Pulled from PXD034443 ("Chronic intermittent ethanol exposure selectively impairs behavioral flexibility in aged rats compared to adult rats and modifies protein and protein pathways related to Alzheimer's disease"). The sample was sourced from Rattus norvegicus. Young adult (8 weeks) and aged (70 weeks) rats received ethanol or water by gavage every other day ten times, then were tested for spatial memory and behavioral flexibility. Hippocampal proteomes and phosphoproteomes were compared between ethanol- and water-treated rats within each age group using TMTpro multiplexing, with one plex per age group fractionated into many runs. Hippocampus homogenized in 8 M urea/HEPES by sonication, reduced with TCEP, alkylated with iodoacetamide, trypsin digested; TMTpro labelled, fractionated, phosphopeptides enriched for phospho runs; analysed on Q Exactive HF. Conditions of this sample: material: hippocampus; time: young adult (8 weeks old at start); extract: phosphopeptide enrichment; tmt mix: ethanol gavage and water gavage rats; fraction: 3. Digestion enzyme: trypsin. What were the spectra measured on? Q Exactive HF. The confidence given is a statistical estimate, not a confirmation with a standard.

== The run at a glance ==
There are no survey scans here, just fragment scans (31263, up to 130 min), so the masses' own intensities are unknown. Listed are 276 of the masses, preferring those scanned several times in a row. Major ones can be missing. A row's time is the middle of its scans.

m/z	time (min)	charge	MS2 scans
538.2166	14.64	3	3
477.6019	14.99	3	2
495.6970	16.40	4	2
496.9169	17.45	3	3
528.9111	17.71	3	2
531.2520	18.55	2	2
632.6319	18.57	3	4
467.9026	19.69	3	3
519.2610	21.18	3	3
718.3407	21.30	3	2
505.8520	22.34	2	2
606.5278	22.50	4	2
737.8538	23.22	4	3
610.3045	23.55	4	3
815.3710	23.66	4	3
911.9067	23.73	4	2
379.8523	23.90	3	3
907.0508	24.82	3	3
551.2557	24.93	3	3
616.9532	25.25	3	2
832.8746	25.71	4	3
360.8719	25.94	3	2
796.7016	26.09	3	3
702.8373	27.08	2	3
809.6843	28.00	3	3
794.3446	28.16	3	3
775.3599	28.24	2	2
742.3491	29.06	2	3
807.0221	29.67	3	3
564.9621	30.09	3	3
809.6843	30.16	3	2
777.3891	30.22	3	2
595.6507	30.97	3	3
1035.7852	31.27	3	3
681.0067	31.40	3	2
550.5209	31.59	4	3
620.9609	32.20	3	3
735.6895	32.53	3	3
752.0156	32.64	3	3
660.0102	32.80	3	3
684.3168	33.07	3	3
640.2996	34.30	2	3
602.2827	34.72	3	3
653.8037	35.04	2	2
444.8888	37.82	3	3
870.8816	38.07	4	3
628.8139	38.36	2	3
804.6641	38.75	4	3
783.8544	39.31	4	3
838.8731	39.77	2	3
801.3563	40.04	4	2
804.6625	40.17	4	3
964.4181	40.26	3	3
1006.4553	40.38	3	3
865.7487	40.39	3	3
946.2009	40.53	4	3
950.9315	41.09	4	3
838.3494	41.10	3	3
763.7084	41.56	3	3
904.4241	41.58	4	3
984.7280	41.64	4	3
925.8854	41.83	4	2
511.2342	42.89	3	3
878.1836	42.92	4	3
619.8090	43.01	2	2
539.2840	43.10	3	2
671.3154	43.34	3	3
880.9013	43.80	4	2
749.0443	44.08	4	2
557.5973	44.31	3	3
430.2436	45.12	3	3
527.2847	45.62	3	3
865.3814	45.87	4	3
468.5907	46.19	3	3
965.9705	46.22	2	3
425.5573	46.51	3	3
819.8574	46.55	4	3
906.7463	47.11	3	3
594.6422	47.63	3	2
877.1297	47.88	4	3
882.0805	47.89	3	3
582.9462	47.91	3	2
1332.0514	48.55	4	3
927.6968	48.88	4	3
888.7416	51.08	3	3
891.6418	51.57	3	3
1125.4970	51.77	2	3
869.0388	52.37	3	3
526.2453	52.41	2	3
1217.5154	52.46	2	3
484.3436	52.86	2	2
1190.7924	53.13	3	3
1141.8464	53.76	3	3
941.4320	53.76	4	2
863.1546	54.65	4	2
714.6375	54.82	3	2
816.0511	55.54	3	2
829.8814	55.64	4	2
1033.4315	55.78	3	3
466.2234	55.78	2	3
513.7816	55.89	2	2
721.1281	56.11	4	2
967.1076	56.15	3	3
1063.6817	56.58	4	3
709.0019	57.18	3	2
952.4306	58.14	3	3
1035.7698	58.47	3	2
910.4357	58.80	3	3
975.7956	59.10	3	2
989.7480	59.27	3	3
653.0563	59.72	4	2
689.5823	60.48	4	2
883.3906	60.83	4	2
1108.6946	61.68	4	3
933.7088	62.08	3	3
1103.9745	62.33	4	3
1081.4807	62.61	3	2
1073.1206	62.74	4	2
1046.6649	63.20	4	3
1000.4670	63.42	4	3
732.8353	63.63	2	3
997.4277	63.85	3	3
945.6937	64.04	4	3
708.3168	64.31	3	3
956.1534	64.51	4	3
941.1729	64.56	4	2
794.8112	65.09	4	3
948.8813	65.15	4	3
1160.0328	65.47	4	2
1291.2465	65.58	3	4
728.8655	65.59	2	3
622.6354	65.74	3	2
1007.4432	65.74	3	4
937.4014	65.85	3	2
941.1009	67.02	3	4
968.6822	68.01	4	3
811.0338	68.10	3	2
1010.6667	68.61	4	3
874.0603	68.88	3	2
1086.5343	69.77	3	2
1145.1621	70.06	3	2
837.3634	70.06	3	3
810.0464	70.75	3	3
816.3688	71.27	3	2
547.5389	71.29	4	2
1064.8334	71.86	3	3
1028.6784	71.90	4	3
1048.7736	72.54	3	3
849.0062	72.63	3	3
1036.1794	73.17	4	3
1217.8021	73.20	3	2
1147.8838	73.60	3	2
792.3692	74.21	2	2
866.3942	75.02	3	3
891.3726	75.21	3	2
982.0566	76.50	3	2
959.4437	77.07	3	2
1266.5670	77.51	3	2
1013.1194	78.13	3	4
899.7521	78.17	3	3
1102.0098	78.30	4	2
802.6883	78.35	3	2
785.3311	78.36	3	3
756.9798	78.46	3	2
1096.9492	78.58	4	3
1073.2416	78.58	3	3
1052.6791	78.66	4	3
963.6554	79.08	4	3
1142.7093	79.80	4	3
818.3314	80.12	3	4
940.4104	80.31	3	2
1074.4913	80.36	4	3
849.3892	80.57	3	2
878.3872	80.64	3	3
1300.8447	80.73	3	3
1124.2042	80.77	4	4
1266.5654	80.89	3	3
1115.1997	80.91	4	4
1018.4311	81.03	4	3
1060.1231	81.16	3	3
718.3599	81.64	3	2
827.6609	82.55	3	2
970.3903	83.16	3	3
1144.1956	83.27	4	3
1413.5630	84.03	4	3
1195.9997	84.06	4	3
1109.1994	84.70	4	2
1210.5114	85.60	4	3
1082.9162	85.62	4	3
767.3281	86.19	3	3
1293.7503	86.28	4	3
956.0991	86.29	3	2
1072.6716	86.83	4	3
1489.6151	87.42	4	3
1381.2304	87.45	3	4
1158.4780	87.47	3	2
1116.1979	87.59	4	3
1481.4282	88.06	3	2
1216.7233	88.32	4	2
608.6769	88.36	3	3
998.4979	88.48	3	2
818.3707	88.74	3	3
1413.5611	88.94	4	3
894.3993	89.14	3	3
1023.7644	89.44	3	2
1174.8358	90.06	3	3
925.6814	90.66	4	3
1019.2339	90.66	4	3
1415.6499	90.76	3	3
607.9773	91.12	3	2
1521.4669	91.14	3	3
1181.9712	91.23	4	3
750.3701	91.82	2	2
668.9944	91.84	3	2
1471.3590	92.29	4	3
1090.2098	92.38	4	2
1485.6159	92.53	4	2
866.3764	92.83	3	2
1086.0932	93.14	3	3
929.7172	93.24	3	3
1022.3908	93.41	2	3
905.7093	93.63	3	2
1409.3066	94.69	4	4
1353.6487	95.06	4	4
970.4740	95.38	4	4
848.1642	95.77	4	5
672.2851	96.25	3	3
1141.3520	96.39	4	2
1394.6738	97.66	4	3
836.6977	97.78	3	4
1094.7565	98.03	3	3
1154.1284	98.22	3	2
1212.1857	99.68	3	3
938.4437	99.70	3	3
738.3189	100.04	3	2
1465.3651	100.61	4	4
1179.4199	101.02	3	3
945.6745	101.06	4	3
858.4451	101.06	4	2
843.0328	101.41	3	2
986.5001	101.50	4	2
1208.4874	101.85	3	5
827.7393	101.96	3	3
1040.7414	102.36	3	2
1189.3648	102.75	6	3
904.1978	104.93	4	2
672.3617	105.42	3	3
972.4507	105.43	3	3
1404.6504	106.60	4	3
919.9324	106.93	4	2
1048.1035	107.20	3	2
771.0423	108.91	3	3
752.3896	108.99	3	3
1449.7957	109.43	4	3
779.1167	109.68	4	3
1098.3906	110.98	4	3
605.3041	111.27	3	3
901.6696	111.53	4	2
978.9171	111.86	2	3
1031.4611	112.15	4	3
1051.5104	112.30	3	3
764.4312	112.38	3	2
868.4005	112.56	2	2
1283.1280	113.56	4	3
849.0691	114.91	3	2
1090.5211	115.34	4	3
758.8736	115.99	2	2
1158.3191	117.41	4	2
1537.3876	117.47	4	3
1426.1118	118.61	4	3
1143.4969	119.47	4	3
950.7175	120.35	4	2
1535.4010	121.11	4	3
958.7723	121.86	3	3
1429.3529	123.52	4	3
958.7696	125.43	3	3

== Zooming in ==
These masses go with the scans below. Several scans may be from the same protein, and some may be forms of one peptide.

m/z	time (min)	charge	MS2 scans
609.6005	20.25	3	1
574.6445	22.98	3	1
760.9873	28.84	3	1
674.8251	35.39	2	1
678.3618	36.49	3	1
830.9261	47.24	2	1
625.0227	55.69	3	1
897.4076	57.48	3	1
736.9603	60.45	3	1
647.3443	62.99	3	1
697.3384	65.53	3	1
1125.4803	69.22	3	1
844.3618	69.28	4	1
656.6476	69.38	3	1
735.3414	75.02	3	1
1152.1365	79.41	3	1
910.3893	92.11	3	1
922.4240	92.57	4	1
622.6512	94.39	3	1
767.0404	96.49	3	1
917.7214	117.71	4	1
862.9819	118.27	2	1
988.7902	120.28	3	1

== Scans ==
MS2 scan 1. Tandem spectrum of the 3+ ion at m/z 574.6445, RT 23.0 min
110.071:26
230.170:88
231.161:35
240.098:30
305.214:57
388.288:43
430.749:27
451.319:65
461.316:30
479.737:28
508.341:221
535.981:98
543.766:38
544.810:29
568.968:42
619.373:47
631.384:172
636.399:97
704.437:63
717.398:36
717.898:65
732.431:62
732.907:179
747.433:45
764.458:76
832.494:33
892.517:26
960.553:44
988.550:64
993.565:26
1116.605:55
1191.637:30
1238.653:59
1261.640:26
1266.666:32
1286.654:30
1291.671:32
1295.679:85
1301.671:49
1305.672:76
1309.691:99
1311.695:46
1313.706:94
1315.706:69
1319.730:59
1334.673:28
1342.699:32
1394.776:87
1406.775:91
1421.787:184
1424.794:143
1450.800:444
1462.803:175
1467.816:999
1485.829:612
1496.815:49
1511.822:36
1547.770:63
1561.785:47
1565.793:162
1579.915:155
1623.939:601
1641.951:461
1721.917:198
Sequences that fit:
* (+304.21)-RTS(+79.97)TQQQGK(+304.21), probability 75%
* (+304.21)-RT(+79.97)STQQQGK(+304.21), probability 20%
Positional isomers that this scan does not fully resolve.
Peak labels (first sequence): {"231.161": "b1++", "305.214": "cleaved tag", "430.749": "b5-H3PO4++", "451.319": "y1", "461.316": "b1", "479.737": "b5++", "508.341": "y2", "543.766": "b6++", "568.968": "parent-NH3+++", "619.373": "y3-NH3", "631.384": "b3-H3PO4", "636.399": "y3", "732.431": "b4-H3PO4", "747.433": "y4-NH3", "764.458": "y4", "892.517": "y5", "988.550": "b6-H3PO4", "993.565": "y6", "1116.605": "b7-H3PO4", "1721.917": "parent"}

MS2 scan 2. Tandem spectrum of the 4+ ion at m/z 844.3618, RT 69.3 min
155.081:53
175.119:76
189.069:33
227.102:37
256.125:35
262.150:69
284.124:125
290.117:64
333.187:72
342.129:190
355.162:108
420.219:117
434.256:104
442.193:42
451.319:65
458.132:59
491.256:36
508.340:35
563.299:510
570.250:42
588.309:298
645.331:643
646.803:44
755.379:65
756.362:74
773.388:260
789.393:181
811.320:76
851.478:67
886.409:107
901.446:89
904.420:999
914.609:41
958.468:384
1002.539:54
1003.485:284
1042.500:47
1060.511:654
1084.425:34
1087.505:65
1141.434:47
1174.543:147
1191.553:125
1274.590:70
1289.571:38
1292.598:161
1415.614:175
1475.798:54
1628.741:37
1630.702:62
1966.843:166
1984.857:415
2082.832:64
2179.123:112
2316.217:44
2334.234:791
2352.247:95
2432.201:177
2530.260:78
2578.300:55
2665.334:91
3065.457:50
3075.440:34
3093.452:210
Sequences that fit:
* (+304.21)-EEPEDVGMTPGEASQGS(+79.97)DSEGGAQGPASASR, probability 85%
* (+304.21)-EEPEDVGMTPGEAS(+79.97)QGSDSEGGAQGPASASR, probability 15%
Positional isomers that this scan does not fully resolve.
Peak labels (first sequence): {"155.081": "PG internal", "175.119": "y1", "189.069": "GM internal", "227.102": "EP internal", "262.150": "y2", "284.124": "PGE internal", "290.117": "GMT internal", "333.187": "y3", "342.129": "PED internal", "355.162": "PGEA internal", "420.219": "y4", "434.256": "b1", "442.193": "PGEAS internal", "491.256": "y5", "563.299": "b2", "570.250": "PGEASQ internal", "588.309": "y6", "645.331": "y7", "755.379": "y8-H2O", "756.362": "y8-NH3", "773.388": "y8", "789.393": "b4", "886.409": "b5-H2O", "901.446": "y10", "904.420": "b5", "958.468": "y11", "1003.485": "b6", "1042.500": "b7-H2O", "1060.511": "b7", "1087.505": "y12", "1174.543": "y13", "1191.553": "b8", "1274.590": "b9-H2O", "1289.571": "y14", "1292.598": "b9", "1415.614": "y16-H3PO4", "1628.741": "b13-H2O", "1630.702": "y18-H3PO4", "1984.857": "y22-H3PO4", "2082.832": "y22"}

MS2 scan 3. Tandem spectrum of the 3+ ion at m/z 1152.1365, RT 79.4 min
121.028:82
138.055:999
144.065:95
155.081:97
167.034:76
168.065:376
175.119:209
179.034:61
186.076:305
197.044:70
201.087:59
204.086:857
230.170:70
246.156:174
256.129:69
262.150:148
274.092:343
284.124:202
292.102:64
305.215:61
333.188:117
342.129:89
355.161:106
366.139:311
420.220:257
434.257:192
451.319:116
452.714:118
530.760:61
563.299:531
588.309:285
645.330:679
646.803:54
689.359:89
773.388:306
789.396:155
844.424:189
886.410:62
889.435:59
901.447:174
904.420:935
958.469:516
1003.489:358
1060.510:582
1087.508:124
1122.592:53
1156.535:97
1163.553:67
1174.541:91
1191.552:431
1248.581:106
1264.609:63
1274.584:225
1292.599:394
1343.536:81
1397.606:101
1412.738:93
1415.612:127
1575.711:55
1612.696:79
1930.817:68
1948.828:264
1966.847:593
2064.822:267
Compared with scan 2, the neutral mass is about 79.97 Da heavier. Shared peaks include scan 2's y4, y6, y7, y8, y10, y11, y12 and y13.
Sequences that fit:
* (+304.21)-EEPEDVGMTPGEAS(+79.97)QGS(+79.97)DSEGGAQGPASASR, probability 60%
* (+304.21)-EEPEDVGMTPGEAS(+79.97)QGSDS(+79.97)EGGAQGPASASR, probability 35%
Positional isomers that this scan does not fully resolve.
Peak labels (first sequence): {"155.081": "PG internal", "175.119": "y1", "201.087": "EA internal", "256.129": "TPG internal", "262.150": "y2", "284.124": "PGE internal", "305.215": "cleaved tag", "333.188": "y3", "342.129": "PED internal", "355.161": "PGEA internal", "420.220": "y4", "434.257": "b1", "563.299": "b2", "588.309": "y6", "645.330": "y7", "773.388": "y8", "789.396": "b4", "844.424": "y9", "886.410": "b5-H2O", "901.447": "y10", "904.420": "b5", "958.469": "y11", "1003.489": "b6", "1060.510": "b7", "1087.508": "y12", "1156.535": "y13-H2O", "1163.553": "a8", "1174.541": "y13", "1191.552": "b8", "1264.609": "a9", "1274.584": "b9-H2O", "1292.599": "b9", "1415.612": "y16-H3PO4", "1575.711": "b12", "2064.822": "y22-H3PO4"}

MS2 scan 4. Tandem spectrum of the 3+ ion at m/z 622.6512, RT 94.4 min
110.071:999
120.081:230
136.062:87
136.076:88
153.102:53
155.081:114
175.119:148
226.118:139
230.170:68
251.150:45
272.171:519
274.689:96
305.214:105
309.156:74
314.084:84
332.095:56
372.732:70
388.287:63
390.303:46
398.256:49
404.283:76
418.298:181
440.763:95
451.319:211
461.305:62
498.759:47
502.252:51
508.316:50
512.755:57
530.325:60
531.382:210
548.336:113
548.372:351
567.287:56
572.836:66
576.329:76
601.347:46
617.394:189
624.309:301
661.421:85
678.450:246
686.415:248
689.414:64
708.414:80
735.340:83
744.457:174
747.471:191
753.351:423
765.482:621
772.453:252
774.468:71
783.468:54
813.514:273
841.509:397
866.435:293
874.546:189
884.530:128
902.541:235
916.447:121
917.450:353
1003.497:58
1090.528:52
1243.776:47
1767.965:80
Sequences that fit:
* (+304.21)-LLFSHLEGPES(+79.97)PR, probability 99%
Peak labels: {"110.071": "H immonium", "120.081": "F immonium", "155.081": "GP internal", "175.119": "y1", "251.150": "HL internal", "272.171": "y2", "305.214": "cleaved tag", "390.303": "a1", "418.298": "b1", "502.252": "y9-H3PO4++", "508.316": "b6++", "531.382": "b2", "567.287": "y5-H3PO4", "572.836": "b7++", "601.347": "b8++", "624.309": "y6-H3PO4", "678.450": "b3", "747.471": "b4-H2O", "753.351": "y7-H3PO4", "765.482": "b4", "866.435": "y8-H3PO4", "874.546": "a5", "884.530": "b5-H2O", "902.541": "b5", "1003.497": "y9-H3PO4", "1090.528": "y10-H3PO4"}

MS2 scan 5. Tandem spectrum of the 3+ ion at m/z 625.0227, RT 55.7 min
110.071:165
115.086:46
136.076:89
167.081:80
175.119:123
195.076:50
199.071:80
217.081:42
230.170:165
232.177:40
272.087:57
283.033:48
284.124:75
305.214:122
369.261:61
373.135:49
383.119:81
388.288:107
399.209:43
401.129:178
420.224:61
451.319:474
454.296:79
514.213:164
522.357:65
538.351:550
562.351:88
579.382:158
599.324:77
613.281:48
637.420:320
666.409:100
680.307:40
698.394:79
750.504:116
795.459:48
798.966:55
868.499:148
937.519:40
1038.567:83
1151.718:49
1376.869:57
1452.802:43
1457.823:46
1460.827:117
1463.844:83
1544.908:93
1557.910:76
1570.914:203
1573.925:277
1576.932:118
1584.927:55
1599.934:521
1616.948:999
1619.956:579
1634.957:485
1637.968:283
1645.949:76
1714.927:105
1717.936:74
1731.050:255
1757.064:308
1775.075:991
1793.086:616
Sequences that fit:
* (+304.21)-K(+304.21)TS(+79.97)GLVSLHSR, probability 85%
* another sequence or form, probability 15%
Peak labels: {"110.071": "H immonium", "175.119": "y1", "305.214": "cleaved tag", "369.261": "b1++", "399.209": "y3", "454.296": "b3-H3PO4++", "599.324": "y5", "698.394": "y6", "868.499": "y8", "937.519": "y9-H3PO4", "1038.567": "y10-H3PO4", "1376.869": "b8-H3PO4", "1457.823": "b8-NH3"}

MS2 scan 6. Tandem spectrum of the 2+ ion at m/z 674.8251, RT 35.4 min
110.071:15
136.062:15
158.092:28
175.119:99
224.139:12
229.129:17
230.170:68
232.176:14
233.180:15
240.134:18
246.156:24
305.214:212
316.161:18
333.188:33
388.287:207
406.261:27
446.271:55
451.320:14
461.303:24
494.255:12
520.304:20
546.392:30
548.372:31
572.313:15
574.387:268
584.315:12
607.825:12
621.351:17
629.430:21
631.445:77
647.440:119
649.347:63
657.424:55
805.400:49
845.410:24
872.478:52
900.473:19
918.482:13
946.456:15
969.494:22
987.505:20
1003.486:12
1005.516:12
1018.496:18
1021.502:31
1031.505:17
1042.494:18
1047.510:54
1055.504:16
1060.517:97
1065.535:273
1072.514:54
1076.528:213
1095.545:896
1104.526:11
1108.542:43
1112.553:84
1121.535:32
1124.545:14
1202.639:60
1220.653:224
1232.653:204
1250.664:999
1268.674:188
Sequences that fit:
* (+304.21)-TNESS(+79.97)LSAR, probability 50%
* (+304.21)-TNES(+79.97)SLSAR, probability 40%
Positional isomers that this scan does not fully resolve.
Peak labels (first sequence): {"158.092": "y1-NH3", "175.119": "y1", "229.129": "y2-NH3", "246.156": "y2", "305.214": "cleaved tag", "316.161": "y3-NH3", "333.188": "y3", "406.261": "b1", "446.271": "y4", "520.304": "b2", "621.351": "a3", "649.347": "b3", "805.400": "b5-H3PO4", "845.410": "y8-H3PO4", "918.482": "b6-H3PO4", "1005.516": "b7-H3PO4"}

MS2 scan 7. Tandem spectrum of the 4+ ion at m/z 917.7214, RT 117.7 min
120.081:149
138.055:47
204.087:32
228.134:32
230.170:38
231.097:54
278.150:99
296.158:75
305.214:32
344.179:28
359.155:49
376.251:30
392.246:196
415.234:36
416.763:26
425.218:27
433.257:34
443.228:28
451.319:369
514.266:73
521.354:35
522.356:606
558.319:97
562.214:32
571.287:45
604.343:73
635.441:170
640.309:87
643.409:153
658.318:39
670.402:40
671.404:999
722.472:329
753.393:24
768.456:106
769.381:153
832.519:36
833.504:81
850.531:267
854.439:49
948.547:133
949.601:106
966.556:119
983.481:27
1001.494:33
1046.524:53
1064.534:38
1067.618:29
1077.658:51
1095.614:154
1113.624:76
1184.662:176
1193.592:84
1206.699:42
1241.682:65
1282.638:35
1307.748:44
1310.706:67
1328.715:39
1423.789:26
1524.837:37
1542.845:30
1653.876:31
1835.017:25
Sequences that fit:
* (+304.21)-SPS(+79.97)LPPTFAGSLTELEDSFTEQVQSLAK(+304.21), probability 95%
Peak labels: {"120.081": "F immonium", "228.134": "QV internal", "231.097": "TE internal", "278.150": "PPT-H2O internal", "296.158": "PPT internal", "305.214": "cleaved tag", "344.179": "LTE internal", "359.155": "TEQ internal", "392.246": "b1", "416.763": "y5-H2O++", "443.228": "PPTF internal", "451.319": "y1", "514.266": "PPTFA internal", "522.356": "y2", "558.319": "b3-H3PO4", "571.287": "PPTFAG internal", "635.441": "y3", "671.404": "b4-H3PO4", "722.472": "y4", "768.456": "b5-H3PO4", "769.381": "b4", "832.519": "y5-H2O", "833.504": "y5-NH3", "850.531": "y5", "949.601": "y6", "966.556": "b7-H3PO4", "1046.524": "b7-H2O", "1064.534": "b7", "1077.658": "y7", "1113.624": "b8-H3PO4", "1184.662": "b9-H3PO4", "1193.592": "b8-H2O", "1206.699": "y8", "1241.682": "b10-H3PO4", "1282.638": "b9", "1307.748": "y9", "1328.715": "b11-H3PO4", "1542.845": "b13-H3PO4"}

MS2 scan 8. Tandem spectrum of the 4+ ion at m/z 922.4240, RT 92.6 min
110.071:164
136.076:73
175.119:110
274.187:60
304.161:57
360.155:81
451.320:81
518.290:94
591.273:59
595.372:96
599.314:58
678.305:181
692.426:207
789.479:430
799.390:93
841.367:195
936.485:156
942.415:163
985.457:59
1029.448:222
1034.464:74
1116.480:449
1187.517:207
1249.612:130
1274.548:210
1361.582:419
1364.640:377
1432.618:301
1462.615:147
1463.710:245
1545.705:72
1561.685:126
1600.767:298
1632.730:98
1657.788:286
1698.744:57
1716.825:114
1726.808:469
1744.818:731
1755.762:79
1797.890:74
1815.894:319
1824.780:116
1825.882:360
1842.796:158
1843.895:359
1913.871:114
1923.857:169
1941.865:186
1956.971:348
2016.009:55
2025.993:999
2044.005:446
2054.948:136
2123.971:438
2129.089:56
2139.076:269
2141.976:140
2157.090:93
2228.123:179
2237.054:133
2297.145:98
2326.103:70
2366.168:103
Sequences that fit:
* (+304.21)-S(+79.97)GSFRDPTDDVHGSVLSLASSASSTYSSAEER, probability 70%
* (+304.21)-SGS(+79.97)FRDPTDDVHGSVLSLASSASSTYSSAEER, probability 30%
Positional isomers that this scan does not fully resolve.
Peak labels (first sequence): {"110.071": "H immonium", "136.076": "Y immonium", "175.119": "y1", "304.161": "y2", "518.290": "b3-H3PO4", "591.273": "y5", "678.305": "y6", "841.367": "y7", "936.485": "b6-H3PO4", "942.415": "y8", "1029.448": "y9", "1034.464": "b6", "1116.480": "y10", "1187.517": "y11", "1249.612": "b9-H3PO4", "1274.548": "y12", "1361.582": "y13", "1364.640": "b10-H3PO4", "1432.618": "y14", "1462.615": "b10", "1463.710": "b11-H3PO4", "1545.705": "y15", "1561.685": "b11", "1600.767": "b12-H3PO4", "1632.730": "y16", "1657.788": "b13-H3PO4", "1698.744": "b12", "1744.818": "b14-H3PO4", "1755.762": "b13", "1824.780": "b14-H2O", "1842.796": "b14", "1843.895": "b15-H3PO4", "1913.871": "a15", "1923.857": "b15-H2O", "1941.865": "b15", "1956.971": "b16-H3PO4", "2044.005": "b17-H3PO4", "2054.948": "b16", "2123.971": "b17-H2O", "2141.976": "b17", "2157.090": "b18-H3PO4", "2228.123": "b19-H3PO4", "2237.054": "b18-H2O", "2326.103": "b19"}

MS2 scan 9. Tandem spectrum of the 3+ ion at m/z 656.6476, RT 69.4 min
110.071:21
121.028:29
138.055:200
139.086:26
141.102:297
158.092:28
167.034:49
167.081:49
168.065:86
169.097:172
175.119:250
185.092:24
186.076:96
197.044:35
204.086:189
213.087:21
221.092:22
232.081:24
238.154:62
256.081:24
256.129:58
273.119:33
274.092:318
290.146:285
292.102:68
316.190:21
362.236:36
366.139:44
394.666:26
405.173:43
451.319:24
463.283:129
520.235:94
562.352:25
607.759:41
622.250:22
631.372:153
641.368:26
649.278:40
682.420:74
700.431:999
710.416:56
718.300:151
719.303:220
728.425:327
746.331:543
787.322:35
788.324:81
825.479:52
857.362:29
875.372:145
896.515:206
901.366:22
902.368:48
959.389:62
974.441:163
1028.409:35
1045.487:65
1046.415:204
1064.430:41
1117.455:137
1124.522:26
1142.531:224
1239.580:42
Sequences that fit:
* (+304.21)-GTVS(+79.97)PPAVEPETEDR, probability 99%
Peak labels: {"141.102": "PA-CO internal", "158.092": "y1-NH3", "169.097": "PA internal", "175.119": "y1", "273.119": "y2-NH3", "290.146": "y2", "362.236": "b1", "463.283": "b2", "520.235": "y4", "562.352": "b3", "631.372": "b4-H3PO4", "649.278": "y5", "728.425": "b5-H3PO4", "746.331": "y6", "825.479": "b6-H3PO4", "857.362": "y7-H2O", "875.372": "y7", "896.515": "b7-H3PO4", "974.441": "y8", "1045.487": "y9", "1124.522": "y10-H2O", "1142.531": "y10", "1239.580": "y11"}

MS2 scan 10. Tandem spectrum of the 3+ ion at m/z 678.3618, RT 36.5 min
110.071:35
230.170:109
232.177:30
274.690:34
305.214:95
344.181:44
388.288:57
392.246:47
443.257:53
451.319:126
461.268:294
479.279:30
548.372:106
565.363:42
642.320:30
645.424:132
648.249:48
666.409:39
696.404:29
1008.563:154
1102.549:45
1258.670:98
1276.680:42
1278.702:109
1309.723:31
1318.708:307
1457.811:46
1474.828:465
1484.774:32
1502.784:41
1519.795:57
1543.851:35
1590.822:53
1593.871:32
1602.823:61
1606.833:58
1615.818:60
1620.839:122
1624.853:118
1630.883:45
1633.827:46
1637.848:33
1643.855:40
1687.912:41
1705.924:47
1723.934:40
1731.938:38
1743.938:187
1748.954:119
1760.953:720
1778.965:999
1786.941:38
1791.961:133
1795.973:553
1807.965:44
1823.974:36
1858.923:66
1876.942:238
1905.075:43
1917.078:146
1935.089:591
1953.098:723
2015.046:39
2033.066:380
Sequences that fit:
* (+304.21)-SS(+79.97)PVNRPSSATNK(+304.21), probability 95%
Peak labels: {"305.214": "cleaved tag", "392.246": "b1", "451.319": "y1", "461.268": "b2-H3PO4", "565.363": "y2", "666.409": "y3", "1008.563": "y7", "1278.702": "y9", "1457.811": "y11-NH3", "1474.828": "y11", "1484.774": "b12-H3PO4", "1543.851": "y12-H3PO4", "2033.066": "parent"}

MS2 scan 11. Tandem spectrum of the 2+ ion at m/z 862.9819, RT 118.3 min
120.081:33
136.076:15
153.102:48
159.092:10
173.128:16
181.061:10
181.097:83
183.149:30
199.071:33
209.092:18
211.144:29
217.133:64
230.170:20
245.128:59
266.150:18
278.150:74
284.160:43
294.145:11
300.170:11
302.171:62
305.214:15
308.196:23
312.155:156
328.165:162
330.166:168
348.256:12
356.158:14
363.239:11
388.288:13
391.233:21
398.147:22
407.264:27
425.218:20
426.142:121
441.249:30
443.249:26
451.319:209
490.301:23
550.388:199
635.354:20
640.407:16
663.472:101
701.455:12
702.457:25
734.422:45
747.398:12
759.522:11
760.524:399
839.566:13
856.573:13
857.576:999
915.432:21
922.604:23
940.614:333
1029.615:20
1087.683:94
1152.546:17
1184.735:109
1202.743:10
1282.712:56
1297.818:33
Sequences that fit:
* (+42.01)-SSILPFT(+79.97)PPIVK(+304.21), probability 99%
Peak labels: {"120.081": "F immonium", "183.149": "LP-CO internal", "199.071": "b2-H2O", "211.144": "LP internal", "217.133": "PF-CO internal", "245.128": "PF internal", "302.171": "a3", "305.214": "cleaved tag", "308.196": "PPI internal", "312.155": "b3-H2O", "330.166": "b3", "407.264": "PPIV internal", "426.142": "PFT(+79.97) internal", "443.249": "b4", "451.319": "y1", "550.388": "y2", "663.472": "y3", "760.524": "y4", "857.576": "y5", "940.614": "y6-H3PO4", "1087.683": "y7-H3PO4", "1184.735": "y8-H3PO4", "1282.712": "y8", "1297.818": "y9-H3PO4"}

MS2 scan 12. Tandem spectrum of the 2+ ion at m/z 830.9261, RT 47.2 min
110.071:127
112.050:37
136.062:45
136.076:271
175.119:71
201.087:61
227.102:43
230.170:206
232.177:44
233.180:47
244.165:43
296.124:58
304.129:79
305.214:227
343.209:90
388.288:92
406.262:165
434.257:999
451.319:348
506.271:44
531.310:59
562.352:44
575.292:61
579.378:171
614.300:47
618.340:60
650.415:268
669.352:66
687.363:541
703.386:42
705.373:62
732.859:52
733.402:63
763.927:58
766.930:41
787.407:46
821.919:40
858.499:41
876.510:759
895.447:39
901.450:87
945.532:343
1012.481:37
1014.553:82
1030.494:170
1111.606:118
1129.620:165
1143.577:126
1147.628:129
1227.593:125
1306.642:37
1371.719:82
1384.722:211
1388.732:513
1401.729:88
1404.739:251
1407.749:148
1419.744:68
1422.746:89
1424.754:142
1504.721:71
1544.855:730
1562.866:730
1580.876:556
Sequences that fit:
* (+304.21)-EPSS(+79.97)PEAQK(+304.21), probability 99%
Peak labels: {"305.214": "cleaved tag", "406.262": "a1", "434.257": "b1", "451.319": "y1", "531.310": "b2", "562.352": "y2-NH3", "579.378": "y2", "614.300": "y8++", "618.340": "b3", "650.415": "y3", "687.363": "b4-H3PO4", "821.919": "parent-H2O++", "858.499": "y5-H2O", "876.510": "y5", "945.532": "y6-H3PO4", "1129.620": "y8-H3PO4", "1227.593": "y8"}

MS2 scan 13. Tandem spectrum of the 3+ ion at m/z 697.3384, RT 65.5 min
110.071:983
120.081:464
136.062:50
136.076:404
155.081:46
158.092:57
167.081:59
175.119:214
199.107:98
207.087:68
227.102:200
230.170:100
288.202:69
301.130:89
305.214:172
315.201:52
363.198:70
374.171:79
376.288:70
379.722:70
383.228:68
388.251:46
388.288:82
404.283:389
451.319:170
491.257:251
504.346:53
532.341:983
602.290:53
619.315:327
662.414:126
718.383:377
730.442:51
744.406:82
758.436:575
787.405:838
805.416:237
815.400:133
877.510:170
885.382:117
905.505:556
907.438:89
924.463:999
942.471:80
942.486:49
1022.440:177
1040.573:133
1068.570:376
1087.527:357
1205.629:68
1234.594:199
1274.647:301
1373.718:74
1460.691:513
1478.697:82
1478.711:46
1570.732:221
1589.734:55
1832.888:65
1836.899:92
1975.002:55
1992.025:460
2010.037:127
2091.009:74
Sequences that fit:
* (+304.21)-VQPEFYHS(+79.97)VQGASTR, probability 99%
Peak labels: {"110.071": "H immonium", "120.081": "F immonium", "136.076": "Y immonium", "158.092": "y1-NH3", "175.119": "y1", "199.107": "PE-CO internal", "227.102": "PE internal", "301.130": "YH internal", "305.214": "cleaved tag", "363.198": "y3", "374.171": "PEF internal", "376.288": "a1", "404.283": "b1", "491.257": "y5", "504.346": "a2", "532.341": "b2", "602.290": "y6-NH3", "619.315": "y6", "718.383": "y7", "730.442": "a4", "758.436": "b4", "787.405": "y8-H3PO4", "877.510": "a5", "885.382": "y8", "905.505": "b5", "924.463": "y9-H3PO4", "1022.440": "y9", "1040.573": "a6", "1068.570": "b6", "1087.527": "y10-H3PO4", "1205.629": "b7", "1234.594": "y11-H3PO4", "1274.647": "b8-H3PO4", "1373.718": "b9-H3PO4", "1460.691": "y13-H3PO4"}

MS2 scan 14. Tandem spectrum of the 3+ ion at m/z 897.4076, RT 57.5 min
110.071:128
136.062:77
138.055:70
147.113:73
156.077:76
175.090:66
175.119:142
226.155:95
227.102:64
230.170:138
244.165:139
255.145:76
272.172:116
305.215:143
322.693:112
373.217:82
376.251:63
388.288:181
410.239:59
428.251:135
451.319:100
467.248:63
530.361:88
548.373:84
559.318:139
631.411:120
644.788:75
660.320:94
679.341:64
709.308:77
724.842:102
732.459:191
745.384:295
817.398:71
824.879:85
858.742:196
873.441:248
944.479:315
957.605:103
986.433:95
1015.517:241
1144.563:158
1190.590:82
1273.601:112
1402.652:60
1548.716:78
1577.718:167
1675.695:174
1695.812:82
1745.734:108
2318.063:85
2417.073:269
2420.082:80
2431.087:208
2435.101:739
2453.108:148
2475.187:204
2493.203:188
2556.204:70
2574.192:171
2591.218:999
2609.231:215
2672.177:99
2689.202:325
Sequences that fit:
* (+304.21)-RNS(+79.97)TMGEQEEEAAQGESSLPR, probability 95%
Peak labels: {"175.119": "y1", "255.145": "y2-NH3", "272.172": "y2", "305.215": "cleaved tag", "322.693": "b3-H3PO4++", "373.217": "b4-H3PO4++", "467.248": "b6-H3PO4++", "559.318": "y5", "644.788": "b8++", "660.320": "b9-H3PO4++", "709.308": "b9++", "724.842": "b10-H3PO4++", "745.384": "y7", "824.879": "b12-H3PO4++", "873.441": "y8", "944.479": "y9", "1015.517": "y10", "1144.563": "y11", "1190.590": "b8-H3PO4", "1273.601": "y12", "1402.652": "y13", "1577.718": "b11-H3PO4", "1675.695": "b11"}

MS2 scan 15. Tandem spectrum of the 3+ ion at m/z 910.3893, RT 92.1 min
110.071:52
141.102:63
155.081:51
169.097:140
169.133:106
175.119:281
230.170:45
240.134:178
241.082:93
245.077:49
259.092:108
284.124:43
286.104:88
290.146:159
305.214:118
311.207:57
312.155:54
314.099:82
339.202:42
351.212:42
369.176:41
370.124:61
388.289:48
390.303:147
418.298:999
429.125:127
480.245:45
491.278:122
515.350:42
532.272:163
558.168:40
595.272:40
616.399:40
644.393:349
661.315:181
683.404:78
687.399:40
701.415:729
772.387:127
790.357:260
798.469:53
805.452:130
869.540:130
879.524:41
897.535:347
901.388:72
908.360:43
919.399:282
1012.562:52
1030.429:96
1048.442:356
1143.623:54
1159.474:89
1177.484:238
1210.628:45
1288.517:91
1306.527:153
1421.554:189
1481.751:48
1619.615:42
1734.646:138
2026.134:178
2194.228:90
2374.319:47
Sequences that fit:
* (+304.21)-LPEGPVDS(+79.97)EDEEEEEEEIDR, probability 99%
Peak labels: {"155.081": "GP internal", "175.119": "y1", "241.082": "EE-H2O internal", "245.077": "ED internal", "259.092": "EE internal", "284.124": "PEG internal", "290.146": "y2", "305.214": "cleaved tag", "312.155": "PVD internal", "369.176": "GPVD internal", "390.303": "a1", "418.298": "b1", "480.245": "PEGPV internal", "515.350": "b2", "532.272": "y4", "595.272": "PEGPVD internal", "616.399": "a3", "644.393": "b3", "661.315": "y5", "683.404": "b4-H2O", "701.415": "b4", "790.357": "y6", "798.469": "b5", "869.540": "a6", "879.524": "b6-H2O", "897.535": "b6", "901.388": "y7-H2O", "919.399": "y7", "1012.562": "b7", "1030.429": "y8-H2O", "1048.442": "y8", "1159.474": "y9-H2O", "1177.484": "y9", "1210.628": "b9-H3PO4", "1288.517": "y10-H2O", "1306.527": "y10", "1421.554": "y11", "1619.615": "y13-H3PO4", "1734.646": "y14-H3PO4"}

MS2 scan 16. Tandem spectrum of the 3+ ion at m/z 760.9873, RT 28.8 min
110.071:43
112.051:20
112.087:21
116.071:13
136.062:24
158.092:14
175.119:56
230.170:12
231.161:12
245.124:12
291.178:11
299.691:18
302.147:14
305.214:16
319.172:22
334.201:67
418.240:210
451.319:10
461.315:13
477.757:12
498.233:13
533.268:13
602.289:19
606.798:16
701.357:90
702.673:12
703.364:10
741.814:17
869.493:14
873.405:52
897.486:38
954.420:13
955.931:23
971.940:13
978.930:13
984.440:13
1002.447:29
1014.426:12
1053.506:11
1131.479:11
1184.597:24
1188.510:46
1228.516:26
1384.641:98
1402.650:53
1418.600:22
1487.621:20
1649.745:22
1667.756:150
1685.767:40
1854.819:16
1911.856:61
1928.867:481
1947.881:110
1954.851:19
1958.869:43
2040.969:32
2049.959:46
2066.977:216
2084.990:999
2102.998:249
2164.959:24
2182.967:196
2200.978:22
Sequences that fit:
* (+304.21)-RHS(+79.97)TEGEEGDVS(+79.97)DVGSR, probability 99%
Peak labels: {"110.071": "H immonium", "112.087": "R-NH3 immonium", "158.092": "y1-NH3", "175.119": "y1", "231.161": "b1++", "245.124": "y2-NH3", "291.178": "b2-NH3++", "299.691": "b2++", "302.147": "y3-NH3", "305.214": "cleaved tag", "319.172": "y3", "334.201": "b3-H3PO4++", "418.240": "y4", "461.315": "b1", "477.757": "b6-H3PO4++", "498.233": "b5++", "533.268": "y5", "602.289": "y6-H3PO4", "606.798": "b8-H3PO4++", "701.357": "y7-H3PO4", "741.814": "b10++", "873.405": "y9-H3PO4", "897.486": "b5-H3PO4", "1002.447": "y10-H3PO4", "1188.510": "y12-H3PO4", "1384.641": "b10-H3PO4", "1418.600": "y14-H3PO4"}

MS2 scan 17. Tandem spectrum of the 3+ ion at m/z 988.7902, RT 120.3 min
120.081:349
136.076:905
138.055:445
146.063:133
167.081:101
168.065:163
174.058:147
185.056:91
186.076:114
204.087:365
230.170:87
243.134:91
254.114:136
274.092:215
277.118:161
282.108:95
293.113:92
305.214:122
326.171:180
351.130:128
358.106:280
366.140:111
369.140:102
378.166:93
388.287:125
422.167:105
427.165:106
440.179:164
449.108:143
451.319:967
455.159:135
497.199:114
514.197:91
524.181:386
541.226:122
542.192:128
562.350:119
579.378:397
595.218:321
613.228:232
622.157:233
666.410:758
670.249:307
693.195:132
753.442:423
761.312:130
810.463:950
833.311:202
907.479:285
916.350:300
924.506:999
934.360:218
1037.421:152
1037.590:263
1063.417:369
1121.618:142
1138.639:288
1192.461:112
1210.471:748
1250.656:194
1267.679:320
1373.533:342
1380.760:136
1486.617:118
Sequences that fit:
* (+42.01)-MDS(+79.97)PSAGYTFEYLIETLNGSSQK(+304.21), probability 98%
Peak labels: {"120.081": "F immonium", "136.076": "Y immonium", "146.063": "a1", "174.058": "b1", "243.134": "IE internal", "277.118": "FE internal", "293.113": "EY internal", "305.214": "cleaved tag", "358.106": "b3-H3PO4", "378.166": "TFE internal", "422.167": "FEY-H2O internal", "440.179": "FEY internal", "451.319": "y1", "455.159": "b4-H3PO4", "541.226": "YTFE internal", "542.192": "b5-H3PO4", "562.350": "y2-NH3", "579.378": "y2", "613.228": "b6-H3PO4", "622.157": "b5-H2O", "666.410": "y3", "670.249": "b7-H3PO4", "693.195": "b6-H2O", "753.442": "y4", "810.463": "y5", "833.311": "b8-H3PO4", "907.479": "y6-NH3", "924.506": "y6", "934.360": "b9-H3PO4", "1037.590": "y7", "1121.618": "y8-NH3", "1138.639": "y8", "1210.471": "b11-H3PO4", "1250.656": "y9-NH3", "1267.679": "y9", "1373.533": "b12-H3PO4", "1380.760": "y10", "1486.617": "b13-H3PO4"}

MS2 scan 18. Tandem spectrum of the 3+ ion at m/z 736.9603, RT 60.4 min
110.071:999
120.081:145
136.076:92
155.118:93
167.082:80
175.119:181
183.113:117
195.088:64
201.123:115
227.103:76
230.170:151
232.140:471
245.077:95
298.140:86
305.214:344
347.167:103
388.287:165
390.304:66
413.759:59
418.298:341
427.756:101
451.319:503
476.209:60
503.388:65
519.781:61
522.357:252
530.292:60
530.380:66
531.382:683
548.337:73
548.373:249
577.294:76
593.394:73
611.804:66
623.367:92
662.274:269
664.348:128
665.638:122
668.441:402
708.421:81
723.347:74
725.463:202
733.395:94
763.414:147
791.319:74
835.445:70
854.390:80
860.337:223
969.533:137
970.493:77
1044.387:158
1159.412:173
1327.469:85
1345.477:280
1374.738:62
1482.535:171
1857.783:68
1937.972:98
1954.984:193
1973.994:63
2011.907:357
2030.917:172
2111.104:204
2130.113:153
Sequences that fit:
* (+304.21)-LIHGEDS(+79.97)DS(+79.97)EGEEDGR, probability 99%
Peak labels: {"110.071": "H immonium", "175.119": "y1", "195.088": "HG internal", "232.140": "y2", "245.077": "ED internal", "305.214": "cleaved tag", "347.167": "y3", "390.304": "a1", "418.298": "b1", "427.756": "b5++", "476.209": "y4", "503.388": "a2", "519.781": "b7-H3PO4++", "531.382": "b2", "577.294": "b8-H3PO4++", "662.274": "y6", "668.441": "b3", "725.463": "b4", "791.319": "y7", "860.337": "y8-H3PO4", "969.533": "b6"}

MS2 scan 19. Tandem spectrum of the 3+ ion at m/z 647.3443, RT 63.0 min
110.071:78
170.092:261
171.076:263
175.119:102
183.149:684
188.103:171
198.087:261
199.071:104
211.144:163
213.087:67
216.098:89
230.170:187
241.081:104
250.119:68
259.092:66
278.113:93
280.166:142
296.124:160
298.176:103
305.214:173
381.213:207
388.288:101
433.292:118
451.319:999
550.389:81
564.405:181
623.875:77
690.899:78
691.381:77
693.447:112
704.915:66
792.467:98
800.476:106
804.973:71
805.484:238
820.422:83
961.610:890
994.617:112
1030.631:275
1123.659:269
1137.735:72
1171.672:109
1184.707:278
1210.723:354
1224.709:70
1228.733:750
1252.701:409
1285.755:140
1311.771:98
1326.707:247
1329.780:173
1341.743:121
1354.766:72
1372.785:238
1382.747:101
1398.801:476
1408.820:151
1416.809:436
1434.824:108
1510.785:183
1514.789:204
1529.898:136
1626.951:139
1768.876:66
Sequences that fit: no reliable match

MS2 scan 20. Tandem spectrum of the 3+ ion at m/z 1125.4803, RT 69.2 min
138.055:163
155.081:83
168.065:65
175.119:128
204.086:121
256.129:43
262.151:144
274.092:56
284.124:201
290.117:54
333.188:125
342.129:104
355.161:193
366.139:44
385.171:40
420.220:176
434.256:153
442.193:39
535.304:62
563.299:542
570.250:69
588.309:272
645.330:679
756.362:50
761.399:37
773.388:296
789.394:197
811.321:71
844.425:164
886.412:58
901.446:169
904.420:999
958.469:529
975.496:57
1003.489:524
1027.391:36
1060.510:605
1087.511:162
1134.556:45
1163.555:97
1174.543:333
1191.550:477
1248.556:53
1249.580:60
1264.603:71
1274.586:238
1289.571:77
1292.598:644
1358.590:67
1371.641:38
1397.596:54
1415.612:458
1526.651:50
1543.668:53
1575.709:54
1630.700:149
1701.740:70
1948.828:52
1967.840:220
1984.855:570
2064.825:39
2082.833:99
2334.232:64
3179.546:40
Same neutral mass as scan 2, in a different charge state and at about the same time. Recurring here: that scan's y7, y8, y10, y11, y12, y13, y14 and y22.
Sequences that fit:
* (+304.21)-EEPEDVGMTPGEASQGS(+79.97)DSEGGAQGPASASR, probability 99%
Peak labels: {"155.081": "PG internal", "175.119": "y1", "256.129": "TPG internal", "262.151": "y2", "284.124": "PGE internal", "290.117": "GMT internal", "333.188": "y3", "342.129": "PED internal", "355.161": "PGEA internal", "385.171": "TPGE internal", "420.220": "y4", "434.256": "b1", "442.193": "PGEAS internal", "535.304": "a2", "563.299": "b2", "570.250": "PGEASQ internal", "588.309": "y6", "645.330": "y7", "756.362": "y8-NH3", "761.399": "a4", "773.388": "y8", "789.394": "b4", "844.425": "y9", "886.412": "b5-H2O", "901.446": "y10", "904.420": "b5", "958.469": "y11", "975.496": "a6", "1003.489": "b6", "1060.510": "b7", "1087.511": "y12", "1163.555": "a8", "1174.543": "y13", "1191.550": "b8", "1264.603": "a9", "1274.586": "b9-H2O", "1289.571": "y14", "1292.598": "b9", "1358.590": "y15-H3PO4", "1371.641": "b10-H2O", "1415.612": "y16-H3PO4", "1543.668": "y17-H3PO4", "1575.709": "b12", "1630.700": "y18-H3PO4", "1701.740": "y19-H3PO4", "1984.855": "y22-H3PO4", "2064.825": "y22-H2O", "2082.833": "y22"}

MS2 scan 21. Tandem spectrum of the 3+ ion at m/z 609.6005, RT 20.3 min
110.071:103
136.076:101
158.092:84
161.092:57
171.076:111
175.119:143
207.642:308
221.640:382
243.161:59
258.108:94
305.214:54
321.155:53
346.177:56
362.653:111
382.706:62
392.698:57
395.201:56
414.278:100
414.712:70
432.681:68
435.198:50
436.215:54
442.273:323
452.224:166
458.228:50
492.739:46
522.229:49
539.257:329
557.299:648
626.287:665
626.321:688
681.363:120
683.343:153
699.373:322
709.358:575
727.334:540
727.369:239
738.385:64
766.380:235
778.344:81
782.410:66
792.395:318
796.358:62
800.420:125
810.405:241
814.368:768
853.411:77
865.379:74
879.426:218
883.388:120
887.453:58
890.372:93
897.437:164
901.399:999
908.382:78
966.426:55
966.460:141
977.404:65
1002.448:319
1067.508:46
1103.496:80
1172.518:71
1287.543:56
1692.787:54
Sequences that fit:
* (+304.21)-HTS(+79.97)TDYTSSSSNR, probability 25%
* (+304.21)-HT(+79.97)STDYTSSSSNR, probability 10%
* another sequence or form, probability 65%
Positional isomers that this scan does not fully resolve.
Peak labels (first sequence): {"110.071": "H immonium", "136.076": "Y immonium", "158.092": "y1-NH3", "175.119": "y1", "221.640": "b1++", "305.214": "cleaved tag", "414.278": "a1", "414.712": "b5-H3PO4++", "442.273": "b1", "883.388": "y8-H2O", "901.399": "y8", "908.382": "b5-H2O", "1287.543": "y12-H3PO4"}

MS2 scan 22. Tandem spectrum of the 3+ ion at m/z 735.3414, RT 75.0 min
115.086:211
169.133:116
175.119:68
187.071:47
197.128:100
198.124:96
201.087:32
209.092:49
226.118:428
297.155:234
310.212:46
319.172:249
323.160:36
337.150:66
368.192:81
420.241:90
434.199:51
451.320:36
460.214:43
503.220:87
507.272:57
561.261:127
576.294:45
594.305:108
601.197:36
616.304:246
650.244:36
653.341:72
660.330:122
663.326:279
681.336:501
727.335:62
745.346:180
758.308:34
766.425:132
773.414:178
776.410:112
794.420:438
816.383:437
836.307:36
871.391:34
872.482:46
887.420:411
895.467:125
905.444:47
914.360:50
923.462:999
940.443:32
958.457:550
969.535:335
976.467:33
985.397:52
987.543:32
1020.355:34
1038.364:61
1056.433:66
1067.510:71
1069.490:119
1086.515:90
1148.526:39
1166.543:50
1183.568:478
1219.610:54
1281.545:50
Sequences that fit:
* (+304.21)-DSSSLEPQAAAELS(+79.97)DSGR, probability 99%
Peak labels: {"175.119": "y1", "198.124": "PQ-CO internal", "201.087": "AE internal", "209.092": "y4-NH3++", "226.118": "PQ internal", "297.155": "PQA internal", "319.172": "y3", "368.192": "PQAA internal", "420.241": "b1", "434.199": "y4", "503.220": "y5-H3PO4", "507.272": "b2", "576.294": "b3-H2O", "594.305": "b3", "601.197": "y5", "616.304": "y6-H3PO4", "653.341": "a4", "663.326": "b4-H2O", "681.336": "b4", "745.346": "y7-H3PO4", "766.425": "a5", "776.410": "b5-H2O", "794.420": "b5", "816.383": "y8-H3PO4", "887.420": "y9-H3PO4", "895.467": "a6", "905.444": "b6-H2O", "914.360": "y8", "923.462": "b6", "958.457": "y10-H3PO4", "985.397": "y9", "1056.433": "y10", "1086.515": "y11-H3PO4", "1183.568": "y12-H3PO4", "1219.610": "b9", "1281.545": "y12"}

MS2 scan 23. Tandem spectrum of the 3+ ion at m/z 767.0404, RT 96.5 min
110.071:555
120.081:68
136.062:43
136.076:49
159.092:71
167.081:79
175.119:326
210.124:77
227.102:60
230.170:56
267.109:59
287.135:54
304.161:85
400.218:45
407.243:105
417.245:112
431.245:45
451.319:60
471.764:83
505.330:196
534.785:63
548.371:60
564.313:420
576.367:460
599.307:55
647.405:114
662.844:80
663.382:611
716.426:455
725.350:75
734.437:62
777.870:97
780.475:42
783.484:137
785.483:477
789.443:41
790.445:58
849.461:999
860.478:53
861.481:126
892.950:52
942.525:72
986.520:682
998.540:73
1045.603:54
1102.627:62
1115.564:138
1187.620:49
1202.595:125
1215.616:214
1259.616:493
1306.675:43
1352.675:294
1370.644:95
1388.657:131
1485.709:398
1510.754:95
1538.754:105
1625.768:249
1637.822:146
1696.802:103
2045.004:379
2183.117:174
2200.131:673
Sequences that fit:
* (+304.21)-SLAAS(+79.97)PEGSEHWVFIER, probability 99%
Peak labels: {"110.071": "H immonium", "120.081": "F immonium", "159.092": "W immonium", "175.119": "y1", "227.102": "PE internal", "267.109": "EH internal", "287.135": "y2-NH3", "304.161": "y2", "400.218": "y3-NH3", "417.245": "y3", "505.330": "b2", "548.371": "a3", "564.313": "y4", "576.367": "b3", "647.405": "b4", "663.382": "y5", "716.426": "b5-H3PO4", "777.870": "y13-H3PO4++", "849.461": "y6", "892.950": "b14-H3PO4++", "942.525": "b7-H3PO4", "986.520": "y7", "1115.564": "y8", "1202.595": "y9", "1215.616": "b10-H3PO4", "1259.616": "y10", "1352.675": "b11-H3PO4", "1370.644": "y11-H2O", "1388.657": "y11", "1485.709": "y12", "1538.754": "b12-H3PO4", "1625.768": "y14-H3PO4", "1637.822": "b13-H3PO4", "1696.802": "y15-H3PO4"}

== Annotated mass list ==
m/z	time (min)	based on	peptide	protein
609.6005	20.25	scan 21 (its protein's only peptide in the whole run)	(+304.21)-HTS(+79.97)TDYTSSSSNR (only a guess)	Complement component C7 (A0ABK0M8W6), if the peptide is right (rests on one peptide)
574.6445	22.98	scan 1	(+304.21)-RTS(+79.97)TQQQGK(+304.21) (site uncertain)	Epb41l1 (or a close relative)
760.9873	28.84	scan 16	(+304.21)-RHS(+79.97)TEGEEGDVS(+79.97)DVGSR	Fbxo41
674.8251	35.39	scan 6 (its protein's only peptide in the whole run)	(+304.21)-TNESS(+79.97)LSAR (site uncertain)	Gpr17 (rests on one peptide)
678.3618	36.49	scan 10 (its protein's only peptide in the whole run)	(+304.21)-SS(+79.97)PVNRPSSATNK(+304.21)	Ep400 (rests on one peptide)
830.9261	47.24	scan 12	(+304.21)-EPSS(+79.97)PEAQK(+304.21)	Fbxo41
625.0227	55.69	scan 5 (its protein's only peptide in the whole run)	(+304.21)-K(+304.21)TS(+79.97)GLVSLHSR	Prkg2 (rests on one peptide)
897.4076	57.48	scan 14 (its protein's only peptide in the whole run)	(+304.21)-RNS(+79.97)TMGEQEEEAAQGESSLPR	Pcnx3 (rests on one peptide)
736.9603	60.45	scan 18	(+304.21)-LIHGEDS(+79.97)DS(+79.97)EGEEDGR	Ube2o
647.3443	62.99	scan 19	unknown	-
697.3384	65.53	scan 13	(+304.21)-VQPEFYHS(+79.97)VQGASTR	Dst
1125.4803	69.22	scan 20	(+304.21)-EEPEDVGMTPGEASQGS(+79.97)DSEGGAQGPASASR	Ube2o
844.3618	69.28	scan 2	(+304.21)-EEPEDVGMTPGEASQGS(+79.97)DSEGGAQGPASASR (site uncertain)	Ube2o
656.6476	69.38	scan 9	(+304.21)-GTVS(+79.97)PPAVEPETEDR	Epb41l1 (or a close relative)
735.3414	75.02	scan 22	(+304.21)-DSSSLEPQAAAELS(+79.97)DSGR	Ube2o
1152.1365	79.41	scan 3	(+304.21)-EEPEDVGMTPGEAS(+79.97)QGS(+79.97)DSEGGAQGPASASR (site uncertain)	Ube2o
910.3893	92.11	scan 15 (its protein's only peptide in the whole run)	(+304.21)-LPEGPVDS(+79.97)EDEEEEEEEIDR	Rapgef6 (rests on one peptide)
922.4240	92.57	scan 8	(+304.21)-S(+79.97)GSFRDPTDDVHGSVLSLASSASSTYSSAEER (site uncertain)	Nav1
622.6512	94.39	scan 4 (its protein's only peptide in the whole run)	(+304.21)-LLFSHLEGPES(+79.97)PR	Lat2 (rests on one peptide)
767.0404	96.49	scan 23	(+304.21)-SLAAS(+79.97)PEGSEHWVFIER	Epb41l1 (or a close relative)
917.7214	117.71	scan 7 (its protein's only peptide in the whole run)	(+304.21)-SPS(+79.97)LPPTFAGSLTELEDSFTEQVQSLAK(+304.21)	Iqsec3 (rests on one peptide)
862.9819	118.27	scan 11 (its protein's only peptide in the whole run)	(+42.01)-SSILPFT(+79.97)PPIVK(+304.21)	Smad3 (rests on one peptide)
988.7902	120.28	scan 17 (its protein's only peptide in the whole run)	(+42.01)-MDS(+79.97)PSAGYTFEYLIETLNGSSQK(+304.21)	Ireb2 (rests on one peptide)

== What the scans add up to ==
- Scans 1, 9 and 23: 3 peptides of Isoform L of Band 4.1-like protein 1 (Epb41l1, Q9WTP0-2). These scans cover residues 583-599, 657-665 and 965-979 of its 1551 residues. Each could also come from a close relative.
- Scans 2, 3, 18, 20 and 22: 3 peptides of (E3-independent) E2 ubiquitin-conjugating enzyme (Ube2o, A0A8I6A0W6). These scans cover residues 79-94 and 1165-1213 of its 1291 residues.
- Scans 12 and 16: 2 peptides of F-box protein 41 (Fbxo41, A0A0G2K9A9). These scans cover residues 474-490 and 835-843 of its 952 residues.